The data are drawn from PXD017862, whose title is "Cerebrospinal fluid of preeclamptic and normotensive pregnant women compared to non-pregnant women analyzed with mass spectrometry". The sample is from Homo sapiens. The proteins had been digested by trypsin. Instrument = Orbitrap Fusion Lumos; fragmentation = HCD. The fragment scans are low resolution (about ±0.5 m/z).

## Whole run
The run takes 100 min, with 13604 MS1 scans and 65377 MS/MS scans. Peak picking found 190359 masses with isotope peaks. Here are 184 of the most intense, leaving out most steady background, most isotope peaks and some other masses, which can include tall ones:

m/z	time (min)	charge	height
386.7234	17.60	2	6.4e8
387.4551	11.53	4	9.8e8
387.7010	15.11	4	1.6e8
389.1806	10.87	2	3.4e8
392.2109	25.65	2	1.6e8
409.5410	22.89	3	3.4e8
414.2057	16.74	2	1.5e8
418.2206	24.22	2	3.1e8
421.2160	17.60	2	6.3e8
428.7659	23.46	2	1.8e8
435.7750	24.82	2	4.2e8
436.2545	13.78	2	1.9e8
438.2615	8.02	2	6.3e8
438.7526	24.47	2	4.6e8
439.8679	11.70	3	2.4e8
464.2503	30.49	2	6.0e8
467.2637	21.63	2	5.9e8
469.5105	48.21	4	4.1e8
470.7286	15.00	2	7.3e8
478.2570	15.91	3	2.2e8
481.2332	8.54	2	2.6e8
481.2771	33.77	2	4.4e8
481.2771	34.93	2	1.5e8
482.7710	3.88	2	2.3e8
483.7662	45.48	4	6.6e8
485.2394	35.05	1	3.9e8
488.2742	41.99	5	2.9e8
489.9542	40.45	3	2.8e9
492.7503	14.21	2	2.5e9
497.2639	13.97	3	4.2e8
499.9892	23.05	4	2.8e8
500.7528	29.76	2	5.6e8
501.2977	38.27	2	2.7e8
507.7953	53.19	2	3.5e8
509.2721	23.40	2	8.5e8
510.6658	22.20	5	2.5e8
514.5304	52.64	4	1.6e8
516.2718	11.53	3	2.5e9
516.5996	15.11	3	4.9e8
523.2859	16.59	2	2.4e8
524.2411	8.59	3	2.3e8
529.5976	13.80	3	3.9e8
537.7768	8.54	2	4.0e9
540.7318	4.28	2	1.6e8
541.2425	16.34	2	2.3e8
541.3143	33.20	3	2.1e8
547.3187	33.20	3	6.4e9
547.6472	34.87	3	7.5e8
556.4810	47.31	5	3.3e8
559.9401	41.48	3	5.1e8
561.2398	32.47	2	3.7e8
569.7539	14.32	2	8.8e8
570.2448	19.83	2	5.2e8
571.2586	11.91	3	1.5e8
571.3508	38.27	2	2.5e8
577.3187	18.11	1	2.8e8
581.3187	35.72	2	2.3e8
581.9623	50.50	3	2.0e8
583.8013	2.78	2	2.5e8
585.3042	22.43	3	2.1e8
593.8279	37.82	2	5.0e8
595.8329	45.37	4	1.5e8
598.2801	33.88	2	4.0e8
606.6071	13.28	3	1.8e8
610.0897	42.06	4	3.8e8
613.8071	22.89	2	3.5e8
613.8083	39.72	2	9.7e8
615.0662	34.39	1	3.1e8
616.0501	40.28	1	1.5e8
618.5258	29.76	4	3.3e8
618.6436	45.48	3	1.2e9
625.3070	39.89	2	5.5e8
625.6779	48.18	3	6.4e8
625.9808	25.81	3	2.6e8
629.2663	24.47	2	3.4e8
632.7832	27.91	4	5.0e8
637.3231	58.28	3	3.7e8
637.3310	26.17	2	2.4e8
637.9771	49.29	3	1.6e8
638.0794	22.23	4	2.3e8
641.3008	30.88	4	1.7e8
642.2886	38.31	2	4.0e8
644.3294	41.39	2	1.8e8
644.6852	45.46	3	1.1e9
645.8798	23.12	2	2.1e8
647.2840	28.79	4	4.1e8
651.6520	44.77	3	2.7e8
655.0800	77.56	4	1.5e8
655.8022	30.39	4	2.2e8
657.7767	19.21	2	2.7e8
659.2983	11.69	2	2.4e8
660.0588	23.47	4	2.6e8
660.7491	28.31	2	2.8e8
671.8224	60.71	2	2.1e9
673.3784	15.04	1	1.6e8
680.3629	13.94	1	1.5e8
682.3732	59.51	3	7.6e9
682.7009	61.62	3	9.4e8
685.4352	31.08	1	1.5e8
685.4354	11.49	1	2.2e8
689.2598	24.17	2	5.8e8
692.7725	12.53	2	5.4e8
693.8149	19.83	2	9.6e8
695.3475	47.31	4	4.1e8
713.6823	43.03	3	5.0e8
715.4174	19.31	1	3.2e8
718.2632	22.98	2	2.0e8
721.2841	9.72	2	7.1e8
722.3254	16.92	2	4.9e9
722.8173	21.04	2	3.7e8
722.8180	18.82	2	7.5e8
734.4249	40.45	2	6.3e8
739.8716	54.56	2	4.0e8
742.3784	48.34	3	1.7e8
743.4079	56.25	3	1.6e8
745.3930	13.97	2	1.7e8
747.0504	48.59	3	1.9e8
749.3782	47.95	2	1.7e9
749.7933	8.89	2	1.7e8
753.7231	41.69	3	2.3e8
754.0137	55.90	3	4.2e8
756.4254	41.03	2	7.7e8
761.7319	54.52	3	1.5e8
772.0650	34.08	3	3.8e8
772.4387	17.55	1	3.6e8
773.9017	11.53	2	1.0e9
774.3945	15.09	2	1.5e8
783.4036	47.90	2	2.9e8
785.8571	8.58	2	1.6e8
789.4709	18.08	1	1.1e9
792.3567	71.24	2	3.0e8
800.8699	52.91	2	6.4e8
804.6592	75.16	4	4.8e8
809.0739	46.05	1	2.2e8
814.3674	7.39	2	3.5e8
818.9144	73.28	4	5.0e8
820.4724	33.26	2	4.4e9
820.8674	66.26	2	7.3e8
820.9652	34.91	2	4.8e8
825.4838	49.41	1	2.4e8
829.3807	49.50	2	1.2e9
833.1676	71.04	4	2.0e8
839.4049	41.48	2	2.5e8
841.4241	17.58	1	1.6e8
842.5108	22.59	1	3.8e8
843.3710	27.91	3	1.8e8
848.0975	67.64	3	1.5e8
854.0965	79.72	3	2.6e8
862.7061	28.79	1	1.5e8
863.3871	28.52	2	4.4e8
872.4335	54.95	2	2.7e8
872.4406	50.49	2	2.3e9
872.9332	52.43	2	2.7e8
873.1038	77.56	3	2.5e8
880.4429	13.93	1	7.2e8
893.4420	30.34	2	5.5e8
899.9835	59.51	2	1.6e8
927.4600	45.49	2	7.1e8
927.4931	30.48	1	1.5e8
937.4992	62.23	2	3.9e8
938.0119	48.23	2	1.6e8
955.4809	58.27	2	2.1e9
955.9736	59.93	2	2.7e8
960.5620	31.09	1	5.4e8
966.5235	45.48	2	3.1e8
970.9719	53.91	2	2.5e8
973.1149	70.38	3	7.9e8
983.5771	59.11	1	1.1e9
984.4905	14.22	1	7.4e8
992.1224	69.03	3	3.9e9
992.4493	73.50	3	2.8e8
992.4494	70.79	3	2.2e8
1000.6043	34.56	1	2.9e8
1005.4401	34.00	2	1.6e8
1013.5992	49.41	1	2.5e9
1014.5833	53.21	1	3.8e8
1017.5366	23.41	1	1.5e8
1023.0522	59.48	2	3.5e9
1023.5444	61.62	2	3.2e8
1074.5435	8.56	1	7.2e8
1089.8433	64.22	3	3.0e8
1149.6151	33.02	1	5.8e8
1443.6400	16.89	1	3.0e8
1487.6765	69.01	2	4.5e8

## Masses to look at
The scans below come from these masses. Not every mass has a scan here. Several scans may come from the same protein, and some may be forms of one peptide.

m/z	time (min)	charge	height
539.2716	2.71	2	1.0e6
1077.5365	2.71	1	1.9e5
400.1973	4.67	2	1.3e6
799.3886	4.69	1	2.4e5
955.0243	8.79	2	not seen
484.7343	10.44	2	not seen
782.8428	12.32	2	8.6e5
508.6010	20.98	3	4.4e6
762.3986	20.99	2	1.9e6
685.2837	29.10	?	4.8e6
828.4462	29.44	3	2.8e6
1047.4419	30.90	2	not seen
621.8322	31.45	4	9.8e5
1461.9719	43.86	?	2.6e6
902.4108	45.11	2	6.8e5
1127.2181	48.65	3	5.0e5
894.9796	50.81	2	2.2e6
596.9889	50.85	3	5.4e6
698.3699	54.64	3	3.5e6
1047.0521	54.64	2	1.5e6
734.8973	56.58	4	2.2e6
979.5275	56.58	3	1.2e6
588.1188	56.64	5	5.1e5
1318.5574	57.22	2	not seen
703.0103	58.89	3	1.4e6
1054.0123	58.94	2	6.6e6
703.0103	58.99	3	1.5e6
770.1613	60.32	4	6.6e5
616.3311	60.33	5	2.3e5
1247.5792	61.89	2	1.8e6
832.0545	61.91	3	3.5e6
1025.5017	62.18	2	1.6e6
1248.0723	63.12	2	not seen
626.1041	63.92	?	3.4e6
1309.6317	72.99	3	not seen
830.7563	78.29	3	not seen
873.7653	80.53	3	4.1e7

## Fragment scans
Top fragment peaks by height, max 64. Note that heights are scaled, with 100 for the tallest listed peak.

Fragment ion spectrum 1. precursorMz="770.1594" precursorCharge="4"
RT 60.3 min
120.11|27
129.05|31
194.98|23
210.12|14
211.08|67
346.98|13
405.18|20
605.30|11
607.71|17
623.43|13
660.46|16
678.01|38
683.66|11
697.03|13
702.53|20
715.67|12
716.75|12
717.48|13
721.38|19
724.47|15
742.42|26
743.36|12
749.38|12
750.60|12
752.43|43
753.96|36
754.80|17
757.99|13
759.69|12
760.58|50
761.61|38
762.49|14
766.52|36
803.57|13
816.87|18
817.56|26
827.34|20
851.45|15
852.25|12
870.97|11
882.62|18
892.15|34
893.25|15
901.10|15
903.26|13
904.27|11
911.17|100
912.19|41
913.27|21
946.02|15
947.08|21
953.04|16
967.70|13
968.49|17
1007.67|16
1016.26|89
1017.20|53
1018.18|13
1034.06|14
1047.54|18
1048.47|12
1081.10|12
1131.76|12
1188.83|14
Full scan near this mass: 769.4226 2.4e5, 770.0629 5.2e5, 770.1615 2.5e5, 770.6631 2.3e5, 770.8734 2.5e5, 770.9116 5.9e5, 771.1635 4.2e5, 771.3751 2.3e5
Call: KIYPTVNCQPLGMISLMKRPPGFSPFR
Confidence: 0.99
From: Kininogen-1 (KNG1, P01042)
Annotation:
660.46	y11 2+
760.58	y13 2+
816.87	y14 2+
882.62	y15 2+
911.17	y16 2+
967.70	y17 2+
1016.26	y18 2+
678.01	y18 3+
1131.76	y20 2+
892.15	y24 3+
405.18	b3
702.53	b6
1047.54	b9
757.99	b20 3+
870.97	b16-H2O 2+
1188.83	y10 or y21 2+
120.11	F immonium
1048.47	b9 iso1

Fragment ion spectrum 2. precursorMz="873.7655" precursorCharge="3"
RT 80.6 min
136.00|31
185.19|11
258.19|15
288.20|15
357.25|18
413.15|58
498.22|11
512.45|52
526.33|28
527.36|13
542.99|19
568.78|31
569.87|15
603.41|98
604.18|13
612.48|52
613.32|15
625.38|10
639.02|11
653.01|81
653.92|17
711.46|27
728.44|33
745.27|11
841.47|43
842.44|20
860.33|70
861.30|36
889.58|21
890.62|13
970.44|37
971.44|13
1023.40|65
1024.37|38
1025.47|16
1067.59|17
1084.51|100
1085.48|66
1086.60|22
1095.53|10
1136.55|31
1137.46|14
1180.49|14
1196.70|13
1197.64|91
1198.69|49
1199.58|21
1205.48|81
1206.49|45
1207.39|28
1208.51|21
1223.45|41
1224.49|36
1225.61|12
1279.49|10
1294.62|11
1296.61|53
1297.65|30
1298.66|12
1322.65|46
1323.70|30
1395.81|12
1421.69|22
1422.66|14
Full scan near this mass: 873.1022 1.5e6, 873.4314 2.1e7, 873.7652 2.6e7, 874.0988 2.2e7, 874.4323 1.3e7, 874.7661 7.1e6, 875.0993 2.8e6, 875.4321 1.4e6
Call: not identified

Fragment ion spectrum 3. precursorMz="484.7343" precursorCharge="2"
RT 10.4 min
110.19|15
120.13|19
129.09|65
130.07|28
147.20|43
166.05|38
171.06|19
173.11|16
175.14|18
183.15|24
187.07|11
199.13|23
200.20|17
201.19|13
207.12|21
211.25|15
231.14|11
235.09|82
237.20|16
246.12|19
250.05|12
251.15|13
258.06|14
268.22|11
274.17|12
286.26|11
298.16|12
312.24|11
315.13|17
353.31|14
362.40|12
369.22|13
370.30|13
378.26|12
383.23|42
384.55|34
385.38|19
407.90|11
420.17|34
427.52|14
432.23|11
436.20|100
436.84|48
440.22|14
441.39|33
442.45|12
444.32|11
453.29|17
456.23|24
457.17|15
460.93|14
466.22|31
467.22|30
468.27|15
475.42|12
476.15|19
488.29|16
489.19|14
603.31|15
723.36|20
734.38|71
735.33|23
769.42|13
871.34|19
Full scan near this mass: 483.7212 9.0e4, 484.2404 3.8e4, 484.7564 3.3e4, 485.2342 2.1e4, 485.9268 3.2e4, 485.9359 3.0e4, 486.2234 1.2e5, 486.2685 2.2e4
Call: PHMDNQVK
Confidence: 0.99
From: Reelin (RELN, P78509)
Annotation:
147.20	y1
246.12	y2
488.29	y4
603.31	y5
734.38	y6
871.34	y7
436.20	y7 2+
235.09	b2
723.36	b6
129.09	y1-H2O
207.12	a2
110.19	H immonium
735.33	y6 iso1

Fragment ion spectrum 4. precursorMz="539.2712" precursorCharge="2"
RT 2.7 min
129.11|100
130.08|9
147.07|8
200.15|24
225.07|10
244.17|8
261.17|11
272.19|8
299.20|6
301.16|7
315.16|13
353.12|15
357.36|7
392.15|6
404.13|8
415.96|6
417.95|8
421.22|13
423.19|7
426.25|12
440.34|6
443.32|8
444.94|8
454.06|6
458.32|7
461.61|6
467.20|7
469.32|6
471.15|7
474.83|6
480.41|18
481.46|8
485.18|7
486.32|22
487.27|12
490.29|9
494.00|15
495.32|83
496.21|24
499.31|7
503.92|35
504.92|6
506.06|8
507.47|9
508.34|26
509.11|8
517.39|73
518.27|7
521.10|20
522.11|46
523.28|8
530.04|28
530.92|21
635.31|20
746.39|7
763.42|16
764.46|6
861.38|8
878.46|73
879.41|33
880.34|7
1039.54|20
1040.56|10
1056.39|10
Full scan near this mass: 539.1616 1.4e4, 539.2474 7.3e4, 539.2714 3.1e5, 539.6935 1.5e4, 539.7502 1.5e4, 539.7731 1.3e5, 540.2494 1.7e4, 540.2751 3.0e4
Call: AKDQLTC(cam)NK
Confidence: 0.99
From: Complement C3 (C3, P01024)
Annotation:
147.07	y1
261.17	y2
421.22	y3
522.11	y4
635.31	y5
763.42	y6
878.46	y7
503.92	y8 2+
200.15	b2
315.16	b3
443.32	b4
129.11	y1-H2O
244.17	y2-NH3
404.13	y3-NH3
746.39	y6-NH3
861.38	y7-NH3
426.25	b4-NH3
523.28	y4 iso1
764.46	y6 iso1
879.41	y7 iso1

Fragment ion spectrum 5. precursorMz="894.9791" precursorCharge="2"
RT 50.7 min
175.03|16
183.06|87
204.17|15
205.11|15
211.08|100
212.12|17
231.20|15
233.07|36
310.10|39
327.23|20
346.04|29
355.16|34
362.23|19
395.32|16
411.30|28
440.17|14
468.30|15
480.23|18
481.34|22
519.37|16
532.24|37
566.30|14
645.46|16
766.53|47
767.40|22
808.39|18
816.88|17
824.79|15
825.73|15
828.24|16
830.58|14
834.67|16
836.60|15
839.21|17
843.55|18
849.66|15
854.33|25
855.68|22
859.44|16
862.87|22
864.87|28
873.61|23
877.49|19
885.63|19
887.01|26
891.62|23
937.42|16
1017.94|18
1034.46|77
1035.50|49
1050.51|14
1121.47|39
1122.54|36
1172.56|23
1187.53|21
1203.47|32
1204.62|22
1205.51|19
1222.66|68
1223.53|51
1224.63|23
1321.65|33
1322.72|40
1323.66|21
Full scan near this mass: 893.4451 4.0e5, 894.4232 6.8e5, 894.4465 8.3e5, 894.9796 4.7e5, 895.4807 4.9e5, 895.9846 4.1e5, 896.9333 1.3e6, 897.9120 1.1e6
Call: SGIPIVTSPYQ(deam)IHFTK
Confidence: 0.95
From: Complement C3 (C3, P01024)
Annotation:
395.32	y3
532.24	y4
645.46	y5
937.42	y7
1034.46	y8
1121.47	y9
1222.66	y10
1321.65	y11
766.53	y13 2+
355.16	b4
468.30	b5
231.20	y2-NH3
327.23	a4
440.17	a5
1035.50	y8 iso1
1223.53	y10 iso1

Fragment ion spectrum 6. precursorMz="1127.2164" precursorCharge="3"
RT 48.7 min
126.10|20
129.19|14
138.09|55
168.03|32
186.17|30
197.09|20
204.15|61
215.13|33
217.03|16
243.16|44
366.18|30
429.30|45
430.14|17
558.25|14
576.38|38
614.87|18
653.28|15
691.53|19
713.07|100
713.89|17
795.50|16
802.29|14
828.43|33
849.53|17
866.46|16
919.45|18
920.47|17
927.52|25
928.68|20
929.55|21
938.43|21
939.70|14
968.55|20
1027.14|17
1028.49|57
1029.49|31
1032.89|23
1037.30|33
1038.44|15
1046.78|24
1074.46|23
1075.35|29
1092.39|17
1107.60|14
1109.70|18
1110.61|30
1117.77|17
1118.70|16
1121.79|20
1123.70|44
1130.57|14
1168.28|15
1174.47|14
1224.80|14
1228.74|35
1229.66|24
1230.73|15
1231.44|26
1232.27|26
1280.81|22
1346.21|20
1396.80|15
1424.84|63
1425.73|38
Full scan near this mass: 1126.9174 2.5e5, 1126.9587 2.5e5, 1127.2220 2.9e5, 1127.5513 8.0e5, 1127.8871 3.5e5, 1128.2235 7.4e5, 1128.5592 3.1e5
Call: LESEETMVLEAHDAQ(deam)GDVPVTVTVHDFPGKK
Confidence: 0.80
From: Complement C3 (C3, P01024), if the peptide is right
Annotation:
138.09	y2 2+
429.30	y4
576.38	y5
691.53	y6
828.43	y7
927.52	y8
1028.49	y9
1228.74	y11
614.87	y11 2+
1424.84	y13
713.07	y13 2+
1074.46	y20 2+
1174.47	y22 2+
1231.44	y23 2+
1280.81	y24 2+
1346.21	y25 2+
1396.80	y26 2+
1046.78	y29 3+
243.16	b2
919.45	b8
1027.14	b19 2+
939.70	y18-H2O 2+
802.29	b7-H2O
215.13	a2
430.14	y4 iso1
1029.49	y9 iso1
1229.66	y11 iso1
1425.73	y13 iso1

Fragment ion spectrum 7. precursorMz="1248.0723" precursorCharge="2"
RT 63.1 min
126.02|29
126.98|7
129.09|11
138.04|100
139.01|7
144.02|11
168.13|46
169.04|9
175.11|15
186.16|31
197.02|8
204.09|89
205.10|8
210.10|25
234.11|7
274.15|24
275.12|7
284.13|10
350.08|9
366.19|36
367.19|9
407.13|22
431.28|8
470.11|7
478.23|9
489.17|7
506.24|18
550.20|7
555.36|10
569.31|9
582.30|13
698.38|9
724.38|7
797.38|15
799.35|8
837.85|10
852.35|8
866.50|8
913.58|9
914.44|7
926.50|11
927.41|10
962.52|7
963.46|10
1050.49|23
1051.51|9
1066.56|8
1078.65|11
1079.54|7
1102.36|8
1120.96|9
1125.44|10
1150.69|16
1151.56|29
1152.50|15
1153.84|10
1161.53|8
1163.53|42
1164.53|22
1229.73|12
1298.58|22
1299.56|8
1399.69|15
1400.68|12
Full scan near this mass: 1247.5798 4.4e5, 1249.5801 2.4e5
Call: DYAGVFSDAGLTFTSSSGQQTAQ(deam)R
Confidence: 0.35
Alternatives: DYAGVFSDAGLTFTSSSGQQ(deam)TAQR, probability 0.25; DYAGVFSDAGLTFTSSSGQ(deam)QTAQR, probability 0.25
From: Complement C3 (C3, P01024)
Annotation, taking the likeliest candidate:
175.11	y1
963.46	y9
1050.49	y10
1151.56	y11
1298.58	y12
1399.69	y13
350.08	b3
407.13	b4
506.24	b5
926.50	b9
489.17	b5-NH3
478.23	a5
1051.51	y10 iso1
1152.50	y11 iso1
1299.56	y12 iso1
1400.68	y13 iso1

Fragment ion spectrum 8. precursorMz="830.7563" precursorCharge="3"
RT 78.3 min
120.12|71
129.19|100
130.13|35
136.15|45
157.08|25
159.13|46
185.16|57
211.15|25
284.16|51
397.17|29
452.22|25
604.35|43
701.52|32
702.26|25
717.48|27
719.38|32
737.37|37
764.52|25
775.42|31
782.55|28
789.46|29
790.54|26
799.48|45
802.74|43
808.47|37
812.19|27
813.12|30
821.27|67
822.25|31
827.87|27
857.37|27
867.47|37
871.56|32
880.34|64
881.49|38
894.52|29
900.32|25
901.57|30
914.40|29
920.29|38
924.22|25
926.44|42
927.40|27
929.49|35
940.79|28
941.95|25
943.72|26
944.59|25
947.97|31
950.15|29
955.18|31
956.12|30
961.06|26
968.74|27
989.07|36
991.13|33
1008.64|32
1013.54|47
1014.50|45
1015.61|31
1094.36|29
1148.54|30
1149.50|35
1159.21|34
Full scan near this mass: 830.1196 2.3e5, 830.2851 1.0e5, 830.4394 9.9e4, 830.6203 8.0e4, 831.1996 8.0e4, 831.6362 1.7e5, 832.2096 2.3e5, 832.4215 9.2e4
Call: QTGPILGNMWAIDNVYIGPSCLK
Confidence: 0.70
From: Reelin (RELN, P78509), if the peptide is right
Annotation:
604.35	y6
717.48	y7
880.34	y8
940.79	y17 2+
129.19	y1-H2O
764.52	b8-NH3
894.52	b9-H2O
136.15	Y immonium
159.13	W immonium
881.49	y8 iso1

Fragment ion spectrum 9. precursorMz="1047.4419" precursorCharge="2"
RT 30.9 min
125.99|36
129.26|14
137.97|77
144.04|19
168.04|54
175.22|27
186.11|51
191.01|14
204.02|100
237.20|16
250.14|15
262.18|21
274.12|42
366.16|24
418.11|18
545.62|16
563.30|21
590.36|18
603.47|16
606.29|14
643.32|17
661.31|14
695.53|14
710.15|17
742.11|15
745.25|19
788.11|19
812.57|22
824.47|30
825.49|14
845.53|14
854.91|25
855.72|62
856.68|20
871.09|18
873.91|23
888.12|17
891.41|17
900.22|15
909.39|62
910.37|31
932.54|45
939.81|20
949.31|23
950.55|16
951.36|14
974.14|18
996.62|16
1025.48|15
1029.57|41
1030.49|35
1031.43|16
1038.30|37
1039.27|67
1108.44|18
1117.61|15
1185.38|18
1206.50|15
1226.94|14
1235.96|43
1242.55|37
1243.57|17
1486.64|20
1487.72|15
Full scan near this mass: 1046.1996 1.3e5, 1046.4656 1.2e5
Call: SCESNSPFPVHPGTAECCTK
Confidence: 0.80
From: Vitamin D-binding protein (GC, P02774), if the peptide is right
Annotation:
909.39	y9
1242.55	y12
695.53	y13 2+
1486.64	y14
888.12	y17 2+
191.01	b2
949.31	b9
1185.38	b11
891.41	y9-H2O
590.36	b6-H2O
824.47	a8
1038.30	prec-H2O 2+
1039.27	prec-NH3 2+
910.37	y9 iso1
1243.57	y12 iso1
1487.72	y14 iso1

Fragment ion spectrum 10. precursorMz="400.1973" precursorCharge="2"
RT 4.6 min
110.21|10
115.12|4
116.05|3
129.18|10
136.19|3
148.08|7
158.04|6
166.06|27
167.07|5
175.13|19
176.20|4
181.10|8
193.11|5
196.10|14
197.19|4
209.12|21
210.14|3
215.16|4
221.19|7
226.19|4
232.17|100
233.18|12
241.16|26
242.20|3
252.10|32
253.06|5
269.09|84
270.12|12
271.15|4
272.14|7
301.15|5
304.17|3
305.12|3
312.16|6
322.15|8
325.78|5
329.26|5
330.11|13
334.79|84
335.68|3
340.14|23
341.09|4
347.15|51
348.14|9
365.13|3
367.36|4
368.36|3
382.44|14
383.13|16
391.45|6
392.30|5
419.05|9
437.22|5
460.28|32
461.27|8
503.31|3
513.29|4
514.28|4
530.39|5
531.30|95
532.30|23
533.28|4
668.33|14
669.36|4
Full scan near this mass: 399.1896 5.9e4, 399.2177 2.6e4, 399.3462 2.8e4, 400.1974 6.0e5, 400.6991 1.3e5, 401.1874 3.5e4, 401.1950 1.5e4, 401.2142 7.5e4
Call: MHAIN(deam)GR
Confidence: 0.90
From: Ceruloplasmin (CP, P00450)
Annotation:
175.13	y1
232.17	y2
347.15	y3
460.28	y4
531.30	y5
668.33	y6
334.79	y6 2+
269.09	b2
340.14	b3
215.16	y2-NH3
330.11	y3-NH3
513.29	y5-H2O
514.28	y5-NH3
322.15	b3-H2O
241.16	a2
312.16	a3
110.21	H immonium
461.27	y4 iso1
532.30	y5 iso1
669.36	y6 iso1

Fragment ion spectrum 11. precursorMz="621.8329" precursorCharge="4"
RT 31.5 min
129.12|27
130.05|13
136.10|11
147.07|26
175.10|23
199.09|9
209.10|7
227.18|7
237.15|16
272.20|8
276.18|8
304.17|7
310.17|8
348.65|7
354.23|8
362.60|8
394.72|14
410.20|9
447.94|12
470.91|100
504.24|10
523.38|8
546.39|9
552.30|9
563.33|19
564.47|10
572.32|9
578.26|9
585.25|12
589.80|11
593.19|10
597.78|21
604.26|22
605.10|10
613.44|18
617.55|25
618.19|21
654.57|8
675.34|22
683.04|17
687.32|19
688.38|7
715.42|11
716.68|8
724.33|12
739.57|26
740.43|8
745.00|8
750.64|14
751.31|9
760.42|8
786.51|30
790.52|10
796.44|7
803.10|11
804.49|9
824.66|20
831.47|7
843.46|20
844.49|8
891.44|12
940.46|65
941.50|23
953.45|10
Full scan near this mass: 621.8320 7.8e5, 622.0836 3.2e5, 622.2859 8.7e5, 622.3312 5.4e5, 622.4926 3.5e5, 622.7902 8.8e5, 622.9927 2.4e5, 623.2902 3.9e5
Call: KAEEEHLGILGPQ(deam)LHADVGDKVK
Confidence: 0.90
From: Ceruloplasmin (CP, P00450)
Annotation:
147.07	y1
546.39	y5
760.42	y7
831.47	y8
654.57	y12 2+
683.04	y13 2+
739.57	y14 2+
796.44	y15 2+
824.66	y16 2+
724.33	b6
447.94	b8 2+
504.24	b9 2+
589.80	b11 2+
129.12	y1-H2O
940.46	y18-H2O 2+
617.55	prec-H2O 4+

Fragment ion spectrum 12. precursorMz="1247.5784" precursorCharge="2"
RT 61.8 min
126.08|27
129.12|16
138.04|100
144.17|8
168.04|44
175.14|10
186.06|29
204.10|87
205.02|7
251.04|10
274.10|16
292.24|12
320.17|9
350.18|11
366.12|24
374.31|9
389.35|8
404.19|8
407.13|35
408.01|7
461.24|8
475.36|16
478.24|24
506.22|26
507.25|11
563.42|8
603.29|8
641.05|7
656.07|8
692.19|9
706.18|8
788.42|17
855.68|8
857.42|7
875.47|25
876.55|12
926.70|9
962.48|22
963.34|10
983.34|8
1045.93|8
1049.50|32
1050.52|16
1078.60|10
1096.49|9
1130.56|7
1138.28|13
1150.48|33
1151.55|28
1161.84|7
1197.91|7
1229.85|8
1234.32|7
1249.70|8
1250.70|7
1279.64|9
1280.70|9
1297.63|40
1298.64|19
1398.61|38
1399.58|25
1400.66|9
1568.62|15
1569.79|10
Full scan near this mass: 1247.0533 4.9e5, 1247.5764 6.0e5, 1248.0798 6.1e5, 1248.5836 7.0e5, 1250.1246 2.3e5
Call: DYAGVFSDAGLTFTSSSGQQTAQR
Confidence: 0.99
From: Complement C3 (C3, P01024)
Annotation:
175.14	y1
374.31	y3
475.36	y4
603.29	y5
788.42	y7
875.47	y8
962.48	y9
1049.50	y10
1150.48	y11
1297.63	y12
1398.61	y13
1568.62	y15
350.18	b3
407.13	b4
506.22	b5
983.34	b10
1096.49	b11
857.42	y8-H2O
1279.64	y12-H2O
1078.60	b11-H2O
251.04	a2
478.24	a5
408.01	b4 iso1
507.25	b5 iso1
876.55	y8 iso1
963.34	y9 iso1
1050.52	y10 iso1
1151.55	y11 iso1
1280.70	y12-H2O iso1
1298.64	y12 iso1
1399.58	y13 iso1
1569.79	y15 iso1

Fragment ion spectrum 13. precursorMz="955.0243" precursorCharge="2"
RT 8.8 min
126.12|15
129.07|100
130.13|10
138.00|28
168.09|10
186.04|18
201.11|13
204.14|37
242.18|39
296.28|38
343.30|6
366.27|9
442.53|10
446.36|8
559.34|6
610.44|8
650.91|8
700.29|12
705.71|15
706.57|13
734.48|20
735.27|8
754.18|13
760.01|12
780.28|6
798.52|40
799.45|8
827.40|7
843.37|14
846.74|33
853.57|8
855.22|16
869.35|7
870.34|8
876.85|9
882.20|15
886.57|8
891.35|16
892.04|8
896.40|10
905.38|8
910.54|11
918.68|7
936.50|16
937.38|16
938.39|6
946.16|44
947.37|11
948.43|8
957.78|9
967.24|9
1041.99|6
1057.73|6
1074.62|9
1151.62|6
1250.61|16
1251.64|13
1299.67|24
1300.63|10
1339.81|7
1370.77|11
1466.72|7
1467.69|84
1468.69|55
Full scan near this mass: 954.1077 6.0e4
Call: VTIKPAPETEKRPQ(deam)DAK
Confidence: 0.95
From: Complement C3 (C3, P01024)
Annotation:
559.34	y5
843.37	y7
1299.67	y11
1370.77	y12
1467.69	y13
734.48	y13 2+
798.52	y14 2+
855.22	y15 2+
905.38	y16 2+
201.11	b2
610.44	b6
937.38	b9
846.74	b15 2+
882.20	b16 2+
129.07	y1-H2O
896.40	y16-H2O 2+
296.28	b3-H2O
946.16	prec-H2O 2+
938.39	b9 iso1
1300.63	y11 iso1
1468.69	y13 iso1

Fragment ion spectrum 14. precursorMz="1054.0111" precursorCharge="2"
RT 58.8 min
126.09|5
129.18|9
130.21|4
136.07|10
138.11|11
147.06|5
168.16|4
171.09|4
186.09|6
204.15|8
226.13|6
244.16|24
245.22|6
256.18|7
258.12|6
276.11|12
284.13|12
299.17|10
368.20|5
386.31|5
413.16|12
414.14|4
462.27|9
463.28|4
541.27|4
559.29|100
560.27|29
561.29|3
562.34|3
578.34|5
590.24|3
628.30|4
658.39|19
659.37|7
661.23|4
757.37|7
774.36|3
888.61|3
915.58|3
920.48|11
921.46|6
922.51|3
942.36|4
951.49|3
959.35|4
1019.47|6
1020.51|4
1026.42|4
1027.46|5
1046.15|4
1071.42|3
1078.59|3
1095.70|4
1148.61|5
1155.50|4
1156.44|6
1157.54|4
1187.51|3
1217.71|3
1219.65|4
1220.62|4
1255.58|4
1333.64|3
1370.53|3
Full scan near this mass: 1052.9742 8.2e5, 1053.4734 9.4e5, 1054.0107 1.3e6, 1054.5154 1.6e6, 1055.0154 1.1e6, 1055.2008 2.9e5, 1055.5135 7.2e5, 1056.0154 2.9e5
Call: LGQSLDC(cam)NAEVYVVPWEK
Confidence: 0.99
From: Kininogen-1 (KNG1, P01042)
Annotation:
147.06	y1
276.11	y2
462.27	y3
559.29	y4
658.39	y5
920.48	y7
1019.47	y8
1148.61	y9
1219.65	y10
171.09	b2
299.17	b3
386.31	b4
774.36	b7
959.35	b9
1187.51	b11
129.18	y1-H2O
258.12	y2-H2O
541.27	y4-H2O
368.20	b4-H2O
942.36	b9-NH3
1071.42	b10-NH3
136.07	Y immonium
560.27	y4 iso1
659.37	y5 iso1
921.46	y7 iso1
1020.51	y8 iso1
1220.62	y10 iso1

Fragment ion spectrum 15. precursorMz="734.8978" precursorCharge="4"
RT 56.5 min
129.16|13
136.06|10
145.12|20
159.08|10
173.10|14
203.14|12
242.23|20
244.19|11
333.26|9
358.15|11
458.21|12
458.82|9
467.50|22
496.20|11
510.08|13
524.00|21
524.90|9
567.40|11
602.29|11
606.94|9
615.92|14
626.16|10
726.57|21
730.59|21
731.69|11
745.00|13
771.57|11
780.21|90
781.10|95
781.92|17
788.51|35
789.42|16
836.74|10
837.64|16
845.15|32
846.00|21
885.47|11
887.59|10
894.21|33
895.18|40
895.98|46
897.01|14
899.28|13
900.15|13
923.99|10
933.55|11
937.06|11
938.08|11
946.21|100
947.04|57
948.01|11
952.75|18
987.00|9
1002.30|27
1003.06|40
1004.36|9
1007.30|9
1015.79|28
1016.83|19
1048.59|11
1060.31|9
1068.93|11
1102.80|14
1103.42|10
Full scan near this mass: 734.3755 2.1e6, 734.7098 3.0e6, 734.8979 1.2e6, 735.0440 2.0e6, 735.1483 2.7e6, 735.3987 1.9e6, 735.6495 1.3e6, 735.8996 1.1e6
Call: LQLKHLSLLTTLSNRVCSQYAAYGEK
Confidence: 0.99
From: Vitamin D-binding protein (GC, P02774)
Annotation:
333.26	y3
496.20	y4
567.40	y5
745.00	y13 2+
788.51	y14 2+
845.15	y15 2+
895.18	y16 2+
946.21	y17 2+
1102.80	y20 2+
933.55	b8
467.50	b8 2+
524.00	b9 2+
606.94	b16 3+
1068.93	b19 2+
129.16	y1-H2O
602.29	b5-H2O
242.23	b2 or b4 2+
730.59	prec-H2O 4+
136.06	Y immonium

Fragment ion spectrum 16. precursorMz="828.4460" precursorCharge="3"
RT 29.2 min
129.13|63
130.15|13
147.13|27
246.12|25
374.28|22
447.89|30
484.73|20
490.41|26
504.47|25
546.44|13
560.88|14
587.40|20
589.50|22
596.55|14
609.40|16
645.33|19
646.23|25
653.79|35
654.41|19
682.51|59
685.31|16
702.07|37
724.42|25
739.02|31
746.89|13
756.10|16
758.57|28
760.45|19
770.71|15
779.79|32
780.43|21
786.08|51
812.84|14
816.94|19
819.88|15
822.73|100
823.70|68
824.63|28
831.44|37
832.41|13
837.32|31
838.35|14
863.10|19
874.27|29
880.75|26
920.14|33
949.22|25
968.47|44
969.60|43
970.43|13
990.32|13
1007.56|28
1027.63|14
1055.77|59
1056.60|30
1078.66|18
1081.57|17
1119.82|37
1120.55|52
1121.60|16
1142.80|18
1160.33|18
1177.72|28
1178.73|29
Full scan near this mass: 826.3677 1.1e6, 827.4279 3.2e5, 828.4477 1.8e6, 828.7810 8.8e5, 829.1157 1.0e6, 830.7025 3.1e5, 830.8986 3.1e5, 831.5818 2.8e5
Against scan 11, this peptide measures about 0.99 Da lighter. Recurring here: scan 11's b6, b8 2+, b9 2+, b11 2+, y1, y5, y7 and y8.
Call: KAEEEHLGILGPQLHADVGDKVK
Confidence: 0.99
From: Ceruloplasmin (CP, P00450)
Annotation:
147.13	y1
246.12	y2
374.28	y3
546.44	y5
645.33	y6
760.45	y7
831.44	y8
968.47	y9
484.73	y9 2+
1081.57	y10
653.79	y12 2+
682.51	y13 2+
739.02	y14 2+
880.75	y17 2+
949.22	y18 2+
1142.80	y21 2+
786.08	y22 3+
724.42	b6
837.32	b7
447.89	b8 2+
1007.56	b9
504.47	b9 2+
1120.55	b10
560.88	b10 2+
589.50	b11 2+
702.07	b13 2+
758.57	b14 2+
920.14	b17 2+
1055.77	b20 2+
1119.82	b21 2+
746.89	b21 3+
129.13	y1-H2O
1160.33	b22-H2O 2+
587.40	y17 3+ or b5
822.73	prec-H2O 3+
832.41	y8 iso1
838.35	b7 iso1
1121.60	b10 iso1

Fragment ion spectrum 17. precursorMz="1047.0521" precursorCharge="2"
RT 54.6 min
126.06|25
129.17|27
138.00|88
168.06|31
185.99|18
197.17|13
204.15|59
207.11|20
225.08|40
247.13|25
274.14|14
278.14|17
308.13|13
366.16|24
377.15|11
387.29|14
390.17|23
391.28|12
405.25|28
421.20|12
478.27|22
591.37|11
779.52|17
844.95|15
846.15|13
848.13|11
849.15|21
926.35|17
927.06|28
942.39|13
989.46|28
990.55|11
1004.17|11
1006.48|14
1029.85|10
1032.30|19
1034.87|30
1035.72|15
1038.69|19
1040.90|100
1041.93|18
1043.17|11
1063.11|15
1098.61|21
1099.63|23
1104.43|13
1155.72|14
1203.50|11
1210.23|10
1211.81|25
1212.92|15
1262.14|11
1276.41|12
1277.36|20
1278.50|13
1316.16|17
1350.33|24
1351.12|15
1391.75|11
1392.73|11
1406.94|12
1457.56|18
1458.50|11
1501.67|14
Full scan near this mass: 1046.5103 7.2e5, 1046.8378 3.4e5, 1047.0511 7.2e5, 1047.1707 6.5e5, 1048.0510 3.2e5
Call: KIYPTVNC(cam)QPLGMISLMK
Confidence: 0.99
From: Kininogen-1 (KNG1, P01042)
Annotation:
278.14	y2
478.27	y4
591.37	y5
779.52	y7
989.46	y9
1277.36	y11
1391.75	y12
844.95	y15 2+
926.35	y16 2+
405.25	b3
1104.43	b9
129.17	y1-H2O
1099.63	y10-H2O
225.08	b2-NH3
387.29	b3-H2O
377.15	a3
990.55	y9 iso1
1278.50	y11 iso1
1392.73	y12 iso1

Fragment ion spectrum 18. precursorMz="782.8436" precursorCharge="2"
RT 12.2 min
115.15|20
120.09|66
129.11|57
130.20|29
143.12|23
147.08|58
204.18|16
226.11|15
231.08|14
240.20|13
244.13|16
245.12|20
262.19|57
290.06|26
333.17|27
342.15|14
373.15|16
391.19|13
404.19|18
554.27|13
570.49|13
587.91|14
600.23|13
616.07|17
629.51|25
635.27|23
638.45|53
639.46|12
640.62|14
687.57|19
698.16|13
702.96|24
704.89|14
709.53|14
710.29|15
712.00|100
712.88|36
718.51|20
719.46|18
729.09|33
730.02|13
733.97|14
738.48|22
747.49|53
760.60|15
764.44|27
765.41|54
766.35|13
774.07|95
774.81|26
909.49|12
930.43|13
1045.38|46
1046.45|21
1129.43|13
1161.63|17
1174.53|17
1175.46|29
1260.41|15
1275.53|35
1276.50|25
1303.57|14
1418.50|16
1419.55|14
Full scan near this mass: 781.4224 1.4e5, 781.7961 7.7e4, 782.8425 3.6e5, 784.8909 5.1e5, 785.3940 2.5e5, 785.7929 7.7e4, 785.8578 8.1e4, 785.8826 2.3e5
Call: EQEREEQ(deam)LMEDK
Confidence: 0.60
Alternatives: EQ(deam)EREEQLMEDK, probability 0.40
From: Trinucleotide repeat-containing gene 6B protein (TNRC6B, Q9UPQ9)
Annotation, taking the likeliest candidate:
147.08	y1
262.19	y2
391.19	y3
635.27	y5
764.44	y6
718.51	y11 2+
930.43	b7
1174.53	b9
587.91	b9 2+
1303.57	b10
1418.50	b11
129.11	y1-H2O
244.13	y2-H2O
245.12	y2-NH3
373.15	y3-H2O
240.20	b2-H2O
774.07	prec-H2O 2+
1419.55	b11 iso1

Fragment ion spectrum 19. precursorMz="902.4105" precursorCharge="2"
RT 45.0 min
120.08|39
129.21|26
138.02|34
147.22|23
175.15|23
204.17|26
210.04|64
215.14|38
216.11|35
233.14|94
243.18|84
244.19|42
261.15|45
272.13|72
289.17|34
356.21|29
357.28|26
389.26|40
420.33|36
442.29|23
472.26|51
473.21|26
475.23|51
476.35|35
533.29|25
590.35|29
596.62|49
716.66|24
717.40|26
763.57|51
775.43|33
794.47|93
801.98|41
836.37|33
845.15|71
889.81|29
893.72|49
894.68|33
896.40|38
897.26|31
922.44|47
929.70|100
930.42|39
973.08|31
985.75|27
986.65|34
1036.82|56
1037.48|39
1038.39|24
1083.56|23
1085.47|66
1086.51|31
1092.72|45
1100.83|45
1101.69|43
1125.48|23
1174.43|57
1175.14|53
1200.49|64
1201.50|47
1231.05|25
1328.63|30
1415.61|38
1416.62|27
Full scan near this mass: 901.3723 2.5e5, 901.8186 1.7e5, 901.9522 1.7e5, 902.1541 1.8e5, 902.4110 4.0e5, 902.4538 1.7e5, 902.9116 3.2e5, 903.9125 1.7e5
Call: FIQSQDYQCSALMGGR
Confidence: 0.99
From: Macrophage colony-stimulating factor 1 receptor (CSF1R, P07333)
Annotation:
175.15	y1
289.17	y3
420.33	y4
533.29	y5
794.47	y8
922.44	y9
1085.47	y10
1200.49	y11
1328.63	y12
1415.61	y13
261.15	b2
389.26	b3
243.18	b2-H2O
233.14	a2
893.72	prec-H2O 2+
1086.51	y10 iso1
1201.50	y11 iso1
1416.62	y13 iso1

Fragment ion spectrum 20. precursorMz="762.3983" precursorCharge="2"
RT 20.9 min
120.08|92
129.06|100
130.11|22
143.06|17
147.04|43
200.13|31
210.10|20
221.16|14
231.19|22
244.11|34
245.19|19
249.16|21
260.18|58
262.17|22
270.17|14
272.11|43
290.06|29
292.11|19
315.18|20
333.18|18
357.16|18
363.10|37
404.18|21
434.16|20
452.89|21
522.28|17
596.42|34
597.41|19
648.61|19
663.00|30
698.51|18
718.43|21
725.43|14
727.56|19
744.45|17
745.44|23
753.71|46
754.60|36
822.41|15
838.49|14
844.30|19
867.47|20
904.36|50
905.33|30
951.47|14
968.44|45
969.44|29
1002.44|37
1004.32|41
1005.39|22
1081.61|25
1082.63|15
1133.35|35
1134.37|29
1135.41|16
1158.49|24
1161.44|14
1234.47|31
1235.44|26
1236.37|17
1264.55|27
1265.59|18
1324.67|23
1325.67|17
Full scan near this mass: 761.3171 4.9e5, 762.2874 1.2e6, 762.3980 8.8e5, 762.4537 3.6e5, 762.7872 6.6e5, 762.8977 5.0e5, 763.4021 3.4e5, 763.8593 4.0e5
Relative to scan 4, this peptide measures about 446.25 Da heavier. Recurring here: scan 4's b2, b3 and y1. Shifted by that mass: that scan's y3 to 867.47 (y7 here), y4 to 968.44 (y8 here), y5 to 1081.61 (y9 here), y7 to 1324.67 (y11 here).
Call: AKDQLTCNKFDLK
Confidence: 0.99
From: Complement C3 (C3, P01024)
Annotation:
147.04	y1
260.18	y2
522.28	y4
867.47	y7
434.16	y7 2+
968.44	y8
1081.61	y9
1324.67	y11
663.00	y11 2+
200.13	b2
315.18	b3
1002.44	b9
1264.55	b11
129.06	y1-H2O
357.16	y3-H2O
951.47	y8-NH3
753.71	prec-H2O 2+
120.08	F immonium
969.44	y8 iso1
1082.63	y9 iso1
1265.59	b11 iso1
1325.67	y11 iso1

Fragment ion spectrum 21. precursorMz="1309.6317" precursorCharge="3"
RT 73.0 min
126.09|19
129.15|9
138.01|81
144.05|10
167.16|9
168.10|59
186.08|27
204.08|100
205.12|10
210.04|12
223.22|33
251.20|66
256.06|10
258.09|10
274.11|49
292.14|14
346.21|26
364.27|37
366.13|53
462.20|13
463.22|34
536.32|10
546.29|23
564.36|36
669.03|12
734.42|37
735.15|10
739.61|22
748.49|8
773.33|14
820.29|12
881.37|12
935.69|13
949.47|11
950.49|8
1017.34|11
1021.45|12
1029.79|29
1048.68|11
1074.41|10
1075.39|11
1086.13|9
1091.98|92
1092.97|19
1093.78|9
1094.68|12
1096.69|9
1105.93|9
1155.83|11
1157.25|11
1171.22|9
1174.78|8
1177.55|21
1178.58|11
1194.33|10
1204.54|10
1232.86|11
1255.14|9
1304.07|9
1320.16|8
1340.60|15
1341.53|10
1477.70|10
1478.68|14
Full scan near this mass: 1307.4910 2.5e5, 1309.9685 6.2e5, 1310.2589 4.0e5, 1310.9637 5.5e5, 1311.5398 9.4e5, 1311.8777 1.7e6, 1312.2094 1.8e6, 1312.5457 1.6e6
Call: HLIVTPSGCGEQNMIGMTPTVIAVHYLDETEQWEK
Confidence: 0.90
From: Complement C3 (C3, P01024)
Annotation:
462.20	y3
820.29	y6
949.47	y7
1177.55	y9
1340.60	y10
1477.70	y11
739.61	y11 2+
1029.79	y17 2+
251.20	b2
126.09	b2 2+
364.27	b3
463.22	b4
564.36	b5
748.49	b7
1094.68	b11
669.03	b13 2+
734.42	b14 2+
935.69	b18 2+
129.15	y1-H2O
258.09	y2-H2O
346.21	b3-H2O
546.29	b5-H2O
1204.54	b12-H2O
223.22	a2
536.32	a5
1155.83	y31 3+ or b32 3+
950.49	y7 iso1
1178.58	y9 iso1
1341.53	y10 iso1

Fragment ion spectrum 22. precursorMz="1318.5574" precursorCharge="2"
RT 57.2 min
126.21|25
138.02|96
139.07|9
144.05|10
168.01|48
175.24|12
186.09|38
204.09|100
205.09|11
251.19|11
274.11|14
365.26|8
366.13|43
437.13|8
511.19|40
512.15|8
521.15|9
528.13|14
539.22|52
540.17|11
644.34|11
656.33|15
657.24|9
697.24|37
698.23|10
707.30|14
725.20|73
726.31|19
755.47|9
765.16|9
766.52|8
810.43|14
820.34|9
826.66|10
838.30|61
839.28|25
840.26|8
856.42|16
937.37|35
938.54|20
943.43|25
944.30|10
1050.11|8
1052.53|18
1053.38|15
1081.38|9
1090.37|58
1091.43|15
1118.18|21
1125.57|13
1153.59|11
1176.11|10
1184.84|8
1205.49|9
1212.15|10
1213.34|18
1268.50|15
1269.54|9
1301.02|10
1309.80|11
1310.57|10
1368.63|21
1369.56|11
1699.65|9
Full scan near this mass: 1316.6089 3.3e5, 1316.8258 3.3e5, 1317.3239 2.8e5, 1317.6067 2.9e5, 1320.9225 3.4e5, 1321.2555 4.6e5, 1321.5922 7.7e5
Call: GNDDHWIVDTDYDTYAVQYSCR
Confidence: 0.99
From: Retinol-binding protein 4 (RBP4, P02753)
Annotation:
175.24	y1
365.26	y3
528.13	y4
656.33	y5
755.47	y6
1090.37	y9
1205.49	y10
1368.63	y11
1699.65	y14
1118.18	y18 2+
539.22	b5
725.20	b6
838.30	b7
937.37	b8
1052.53	b9
1153.59	b10
1268.50	b11
521.15	b5-H2O
707.30	b6-H2O
820.34	b7-H2O
144.05	a2
697.24	a6
810.43	a7
1125.57	a10
511.19	a5 or y4-NH3
1309.80	prec-H2O 2+
540.17	b5 iso1
657.24	y5 iso1
726.31	b6 iso1
839.28	b7 iso1
938.54	b8 iso1
1053.38	b9 iso1
1091.43	y9 iso1
1269.54	b11 iso1
1369.56	y11 iso1

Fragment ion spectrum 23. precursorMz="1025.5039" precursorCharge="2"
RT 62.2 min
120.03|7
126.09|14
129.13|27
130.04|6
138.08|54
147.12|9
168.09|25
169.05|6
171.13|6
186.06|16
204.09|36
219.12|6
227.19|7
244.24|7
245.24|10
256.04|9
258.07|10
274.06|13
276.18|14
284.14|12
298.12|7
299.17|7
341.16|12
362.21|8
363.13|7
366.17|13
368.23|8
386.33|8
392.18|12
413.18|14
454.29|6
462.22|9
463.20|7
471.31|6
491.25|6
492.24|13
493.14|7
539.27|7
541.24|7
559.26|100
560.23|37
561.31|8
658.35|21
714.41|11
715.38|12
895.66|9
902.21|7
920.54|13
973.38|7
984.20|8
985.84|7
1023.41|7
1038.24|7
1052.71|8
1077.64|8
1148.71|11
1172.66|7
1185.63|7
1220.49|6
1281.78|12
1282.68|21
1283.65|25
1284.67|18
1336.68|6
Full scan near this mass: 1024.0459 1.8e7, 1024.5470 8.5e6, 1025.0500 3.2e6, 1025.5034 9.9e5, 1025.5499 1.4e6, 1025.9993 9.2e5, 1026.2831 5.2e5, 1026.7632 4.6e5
Relative to scan 14, the neutral mass is about 57.01 Da lighter. Recurring here: that scan's b4, y1, y2, y3, y4, y5, y7 and y9.
Call: LGQSLDCNAEVYVVPWEK
Confidence: 0.99
From: Kininogen-1 (KNG1, P01042)
Annotation:
147.12	y1
276.18	y2
462.22	y3
559.26	y4
658.35	y5
920.54	y7
1148.71	y9
171.13	b2
299.17	b3
386.33	b4
129.13	y1-H2O
541.24	y4-H2O
368.23	b4-H2O
471.31	a5
560.23	y4 iso1

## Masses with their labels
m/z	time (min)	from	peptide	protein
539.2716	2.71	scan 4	AKDQLTC(cam)NK	C3
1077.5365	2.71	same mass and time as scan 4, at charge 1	AKDQLTC(cam)NK	C3
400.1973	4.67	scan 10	MHAIN(deam)GR	CP
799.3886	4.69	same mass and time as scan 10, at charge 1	MHAIN(deam)GR	CP
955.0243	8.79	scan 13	VTIKPAPETEKRPQ(deam)DAK	C3
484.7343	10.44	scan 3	PHMDNQVK	RELN
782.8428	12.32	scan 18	EQEREEQ(deam)LMEDK (site uncertain)	TNRC6B
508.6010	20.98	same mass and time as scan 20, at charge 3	AKDQLTCNKFDLK	C3
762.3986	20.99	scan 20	AKDQLTCNKFDLK	C3
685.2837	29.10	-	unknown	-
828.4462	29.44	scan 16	KAEEEHLGILGPQLHADVGDKVK	CP
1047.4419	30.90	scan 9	SCESNSPFPVHPGTAECCTK (uncertain)	GC, if the peptide is right
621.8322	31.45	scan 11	KAEEEHLGILGPQ(deam)LHADVGDKVK	CP
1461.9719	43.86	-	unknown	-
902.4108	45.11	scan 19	FIQSQDYQCSALMGGR	CSF1R
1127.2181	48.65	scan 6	LESEETMVLEAHDAQ(deam)GDVPVTVTVHDFPGKK (uncertain)	C3, if the peptide is right
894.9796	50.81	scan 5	SGIPIVTSPYQ(deam)IHFTK	C3
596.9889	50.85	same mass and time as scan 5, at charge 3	SGIPIVTSPYQ(deam)IHFTK	C3
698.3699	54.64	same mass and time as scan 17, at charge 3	KIYPTVNC(cam)QPLGMISLMK	KNG1
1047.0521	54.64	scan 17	KIYPTVNC(cam)QPLGMISLMK	KNG1
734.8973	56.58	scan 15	LQLKHLSLLTTLSNRVCSQYAAYGEK	GC
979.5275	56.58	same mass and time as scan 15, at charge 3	LQLKHLSLLTTLSNRVCSQYAAYGEK	GC
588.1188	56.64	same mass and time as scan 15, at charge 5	LQLKHLSLLTTLSNRVCSQYAAYGEK	GC
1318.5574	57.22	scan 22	GNDDHWIVDTDYDTYAVQYSCR	RBP4
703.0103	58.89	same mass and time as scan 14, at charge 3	LGQSLDC(cam)NAEVYVVPWEK	KNG1
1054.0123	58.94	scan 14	LGQSLDC(cam)NAEVYVVPWEK	KNG1
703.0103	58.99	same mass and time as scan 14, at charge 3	LGQSLDC(cam)NAEVYVVPWEK	KNG1
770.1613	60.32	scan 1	KIYPTVNCQPLGMISLMKRPPGFSPFR	KNG1
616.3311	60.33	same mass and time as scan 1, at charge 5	KIYPTVNCQPLGMISLMKRPPGFSPFR	KNG1
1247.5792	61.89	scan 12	DYAGVFSDAGLTFTSSSGQQTAQR	C3
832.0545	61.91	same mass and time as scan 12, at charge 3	DYAGVFSDAGLTFTSSSGQQTAQR	C3
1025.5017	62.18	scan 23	LGQSLDCNAEVYVVPWEK	KNG1
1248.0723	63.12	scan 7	DYAGVFSDAGLTFTSSSGQQTAQ(deam)R (site uncertain)	C3
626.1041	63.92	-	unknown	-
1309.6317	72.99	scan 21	HLIVTPSGCGEQNMIGMTPTVIAVHYLDETEQWEK	C3
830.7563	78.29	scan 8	QTGPILGNMWAIDNVYIGPSCLK (uncertain)	RELN, if the peptide is right
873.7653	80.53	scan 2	unknown	-

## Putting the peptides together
- Scans 1, 14, 17 and 23: 3 peptides of Kininogen-1 (KNG1, P01042). These scans cover residues 345-389 of its 644 residues.
- Scans 4, 5, 7, 12, 13, 20 and 21: 6 peptides of Complement C3 (C3, P01024). These scans cover residues 344-359, 634-657, 1002-1036 and 1352-1381 of its 1663 residues. Scan 6 may belong here too.
- Scans 10, 11 and 16: 2 peptides of Ceruloplasmin (CP, P00450). These scans cover residues 799-821 and 958-964 of its 1065 residues.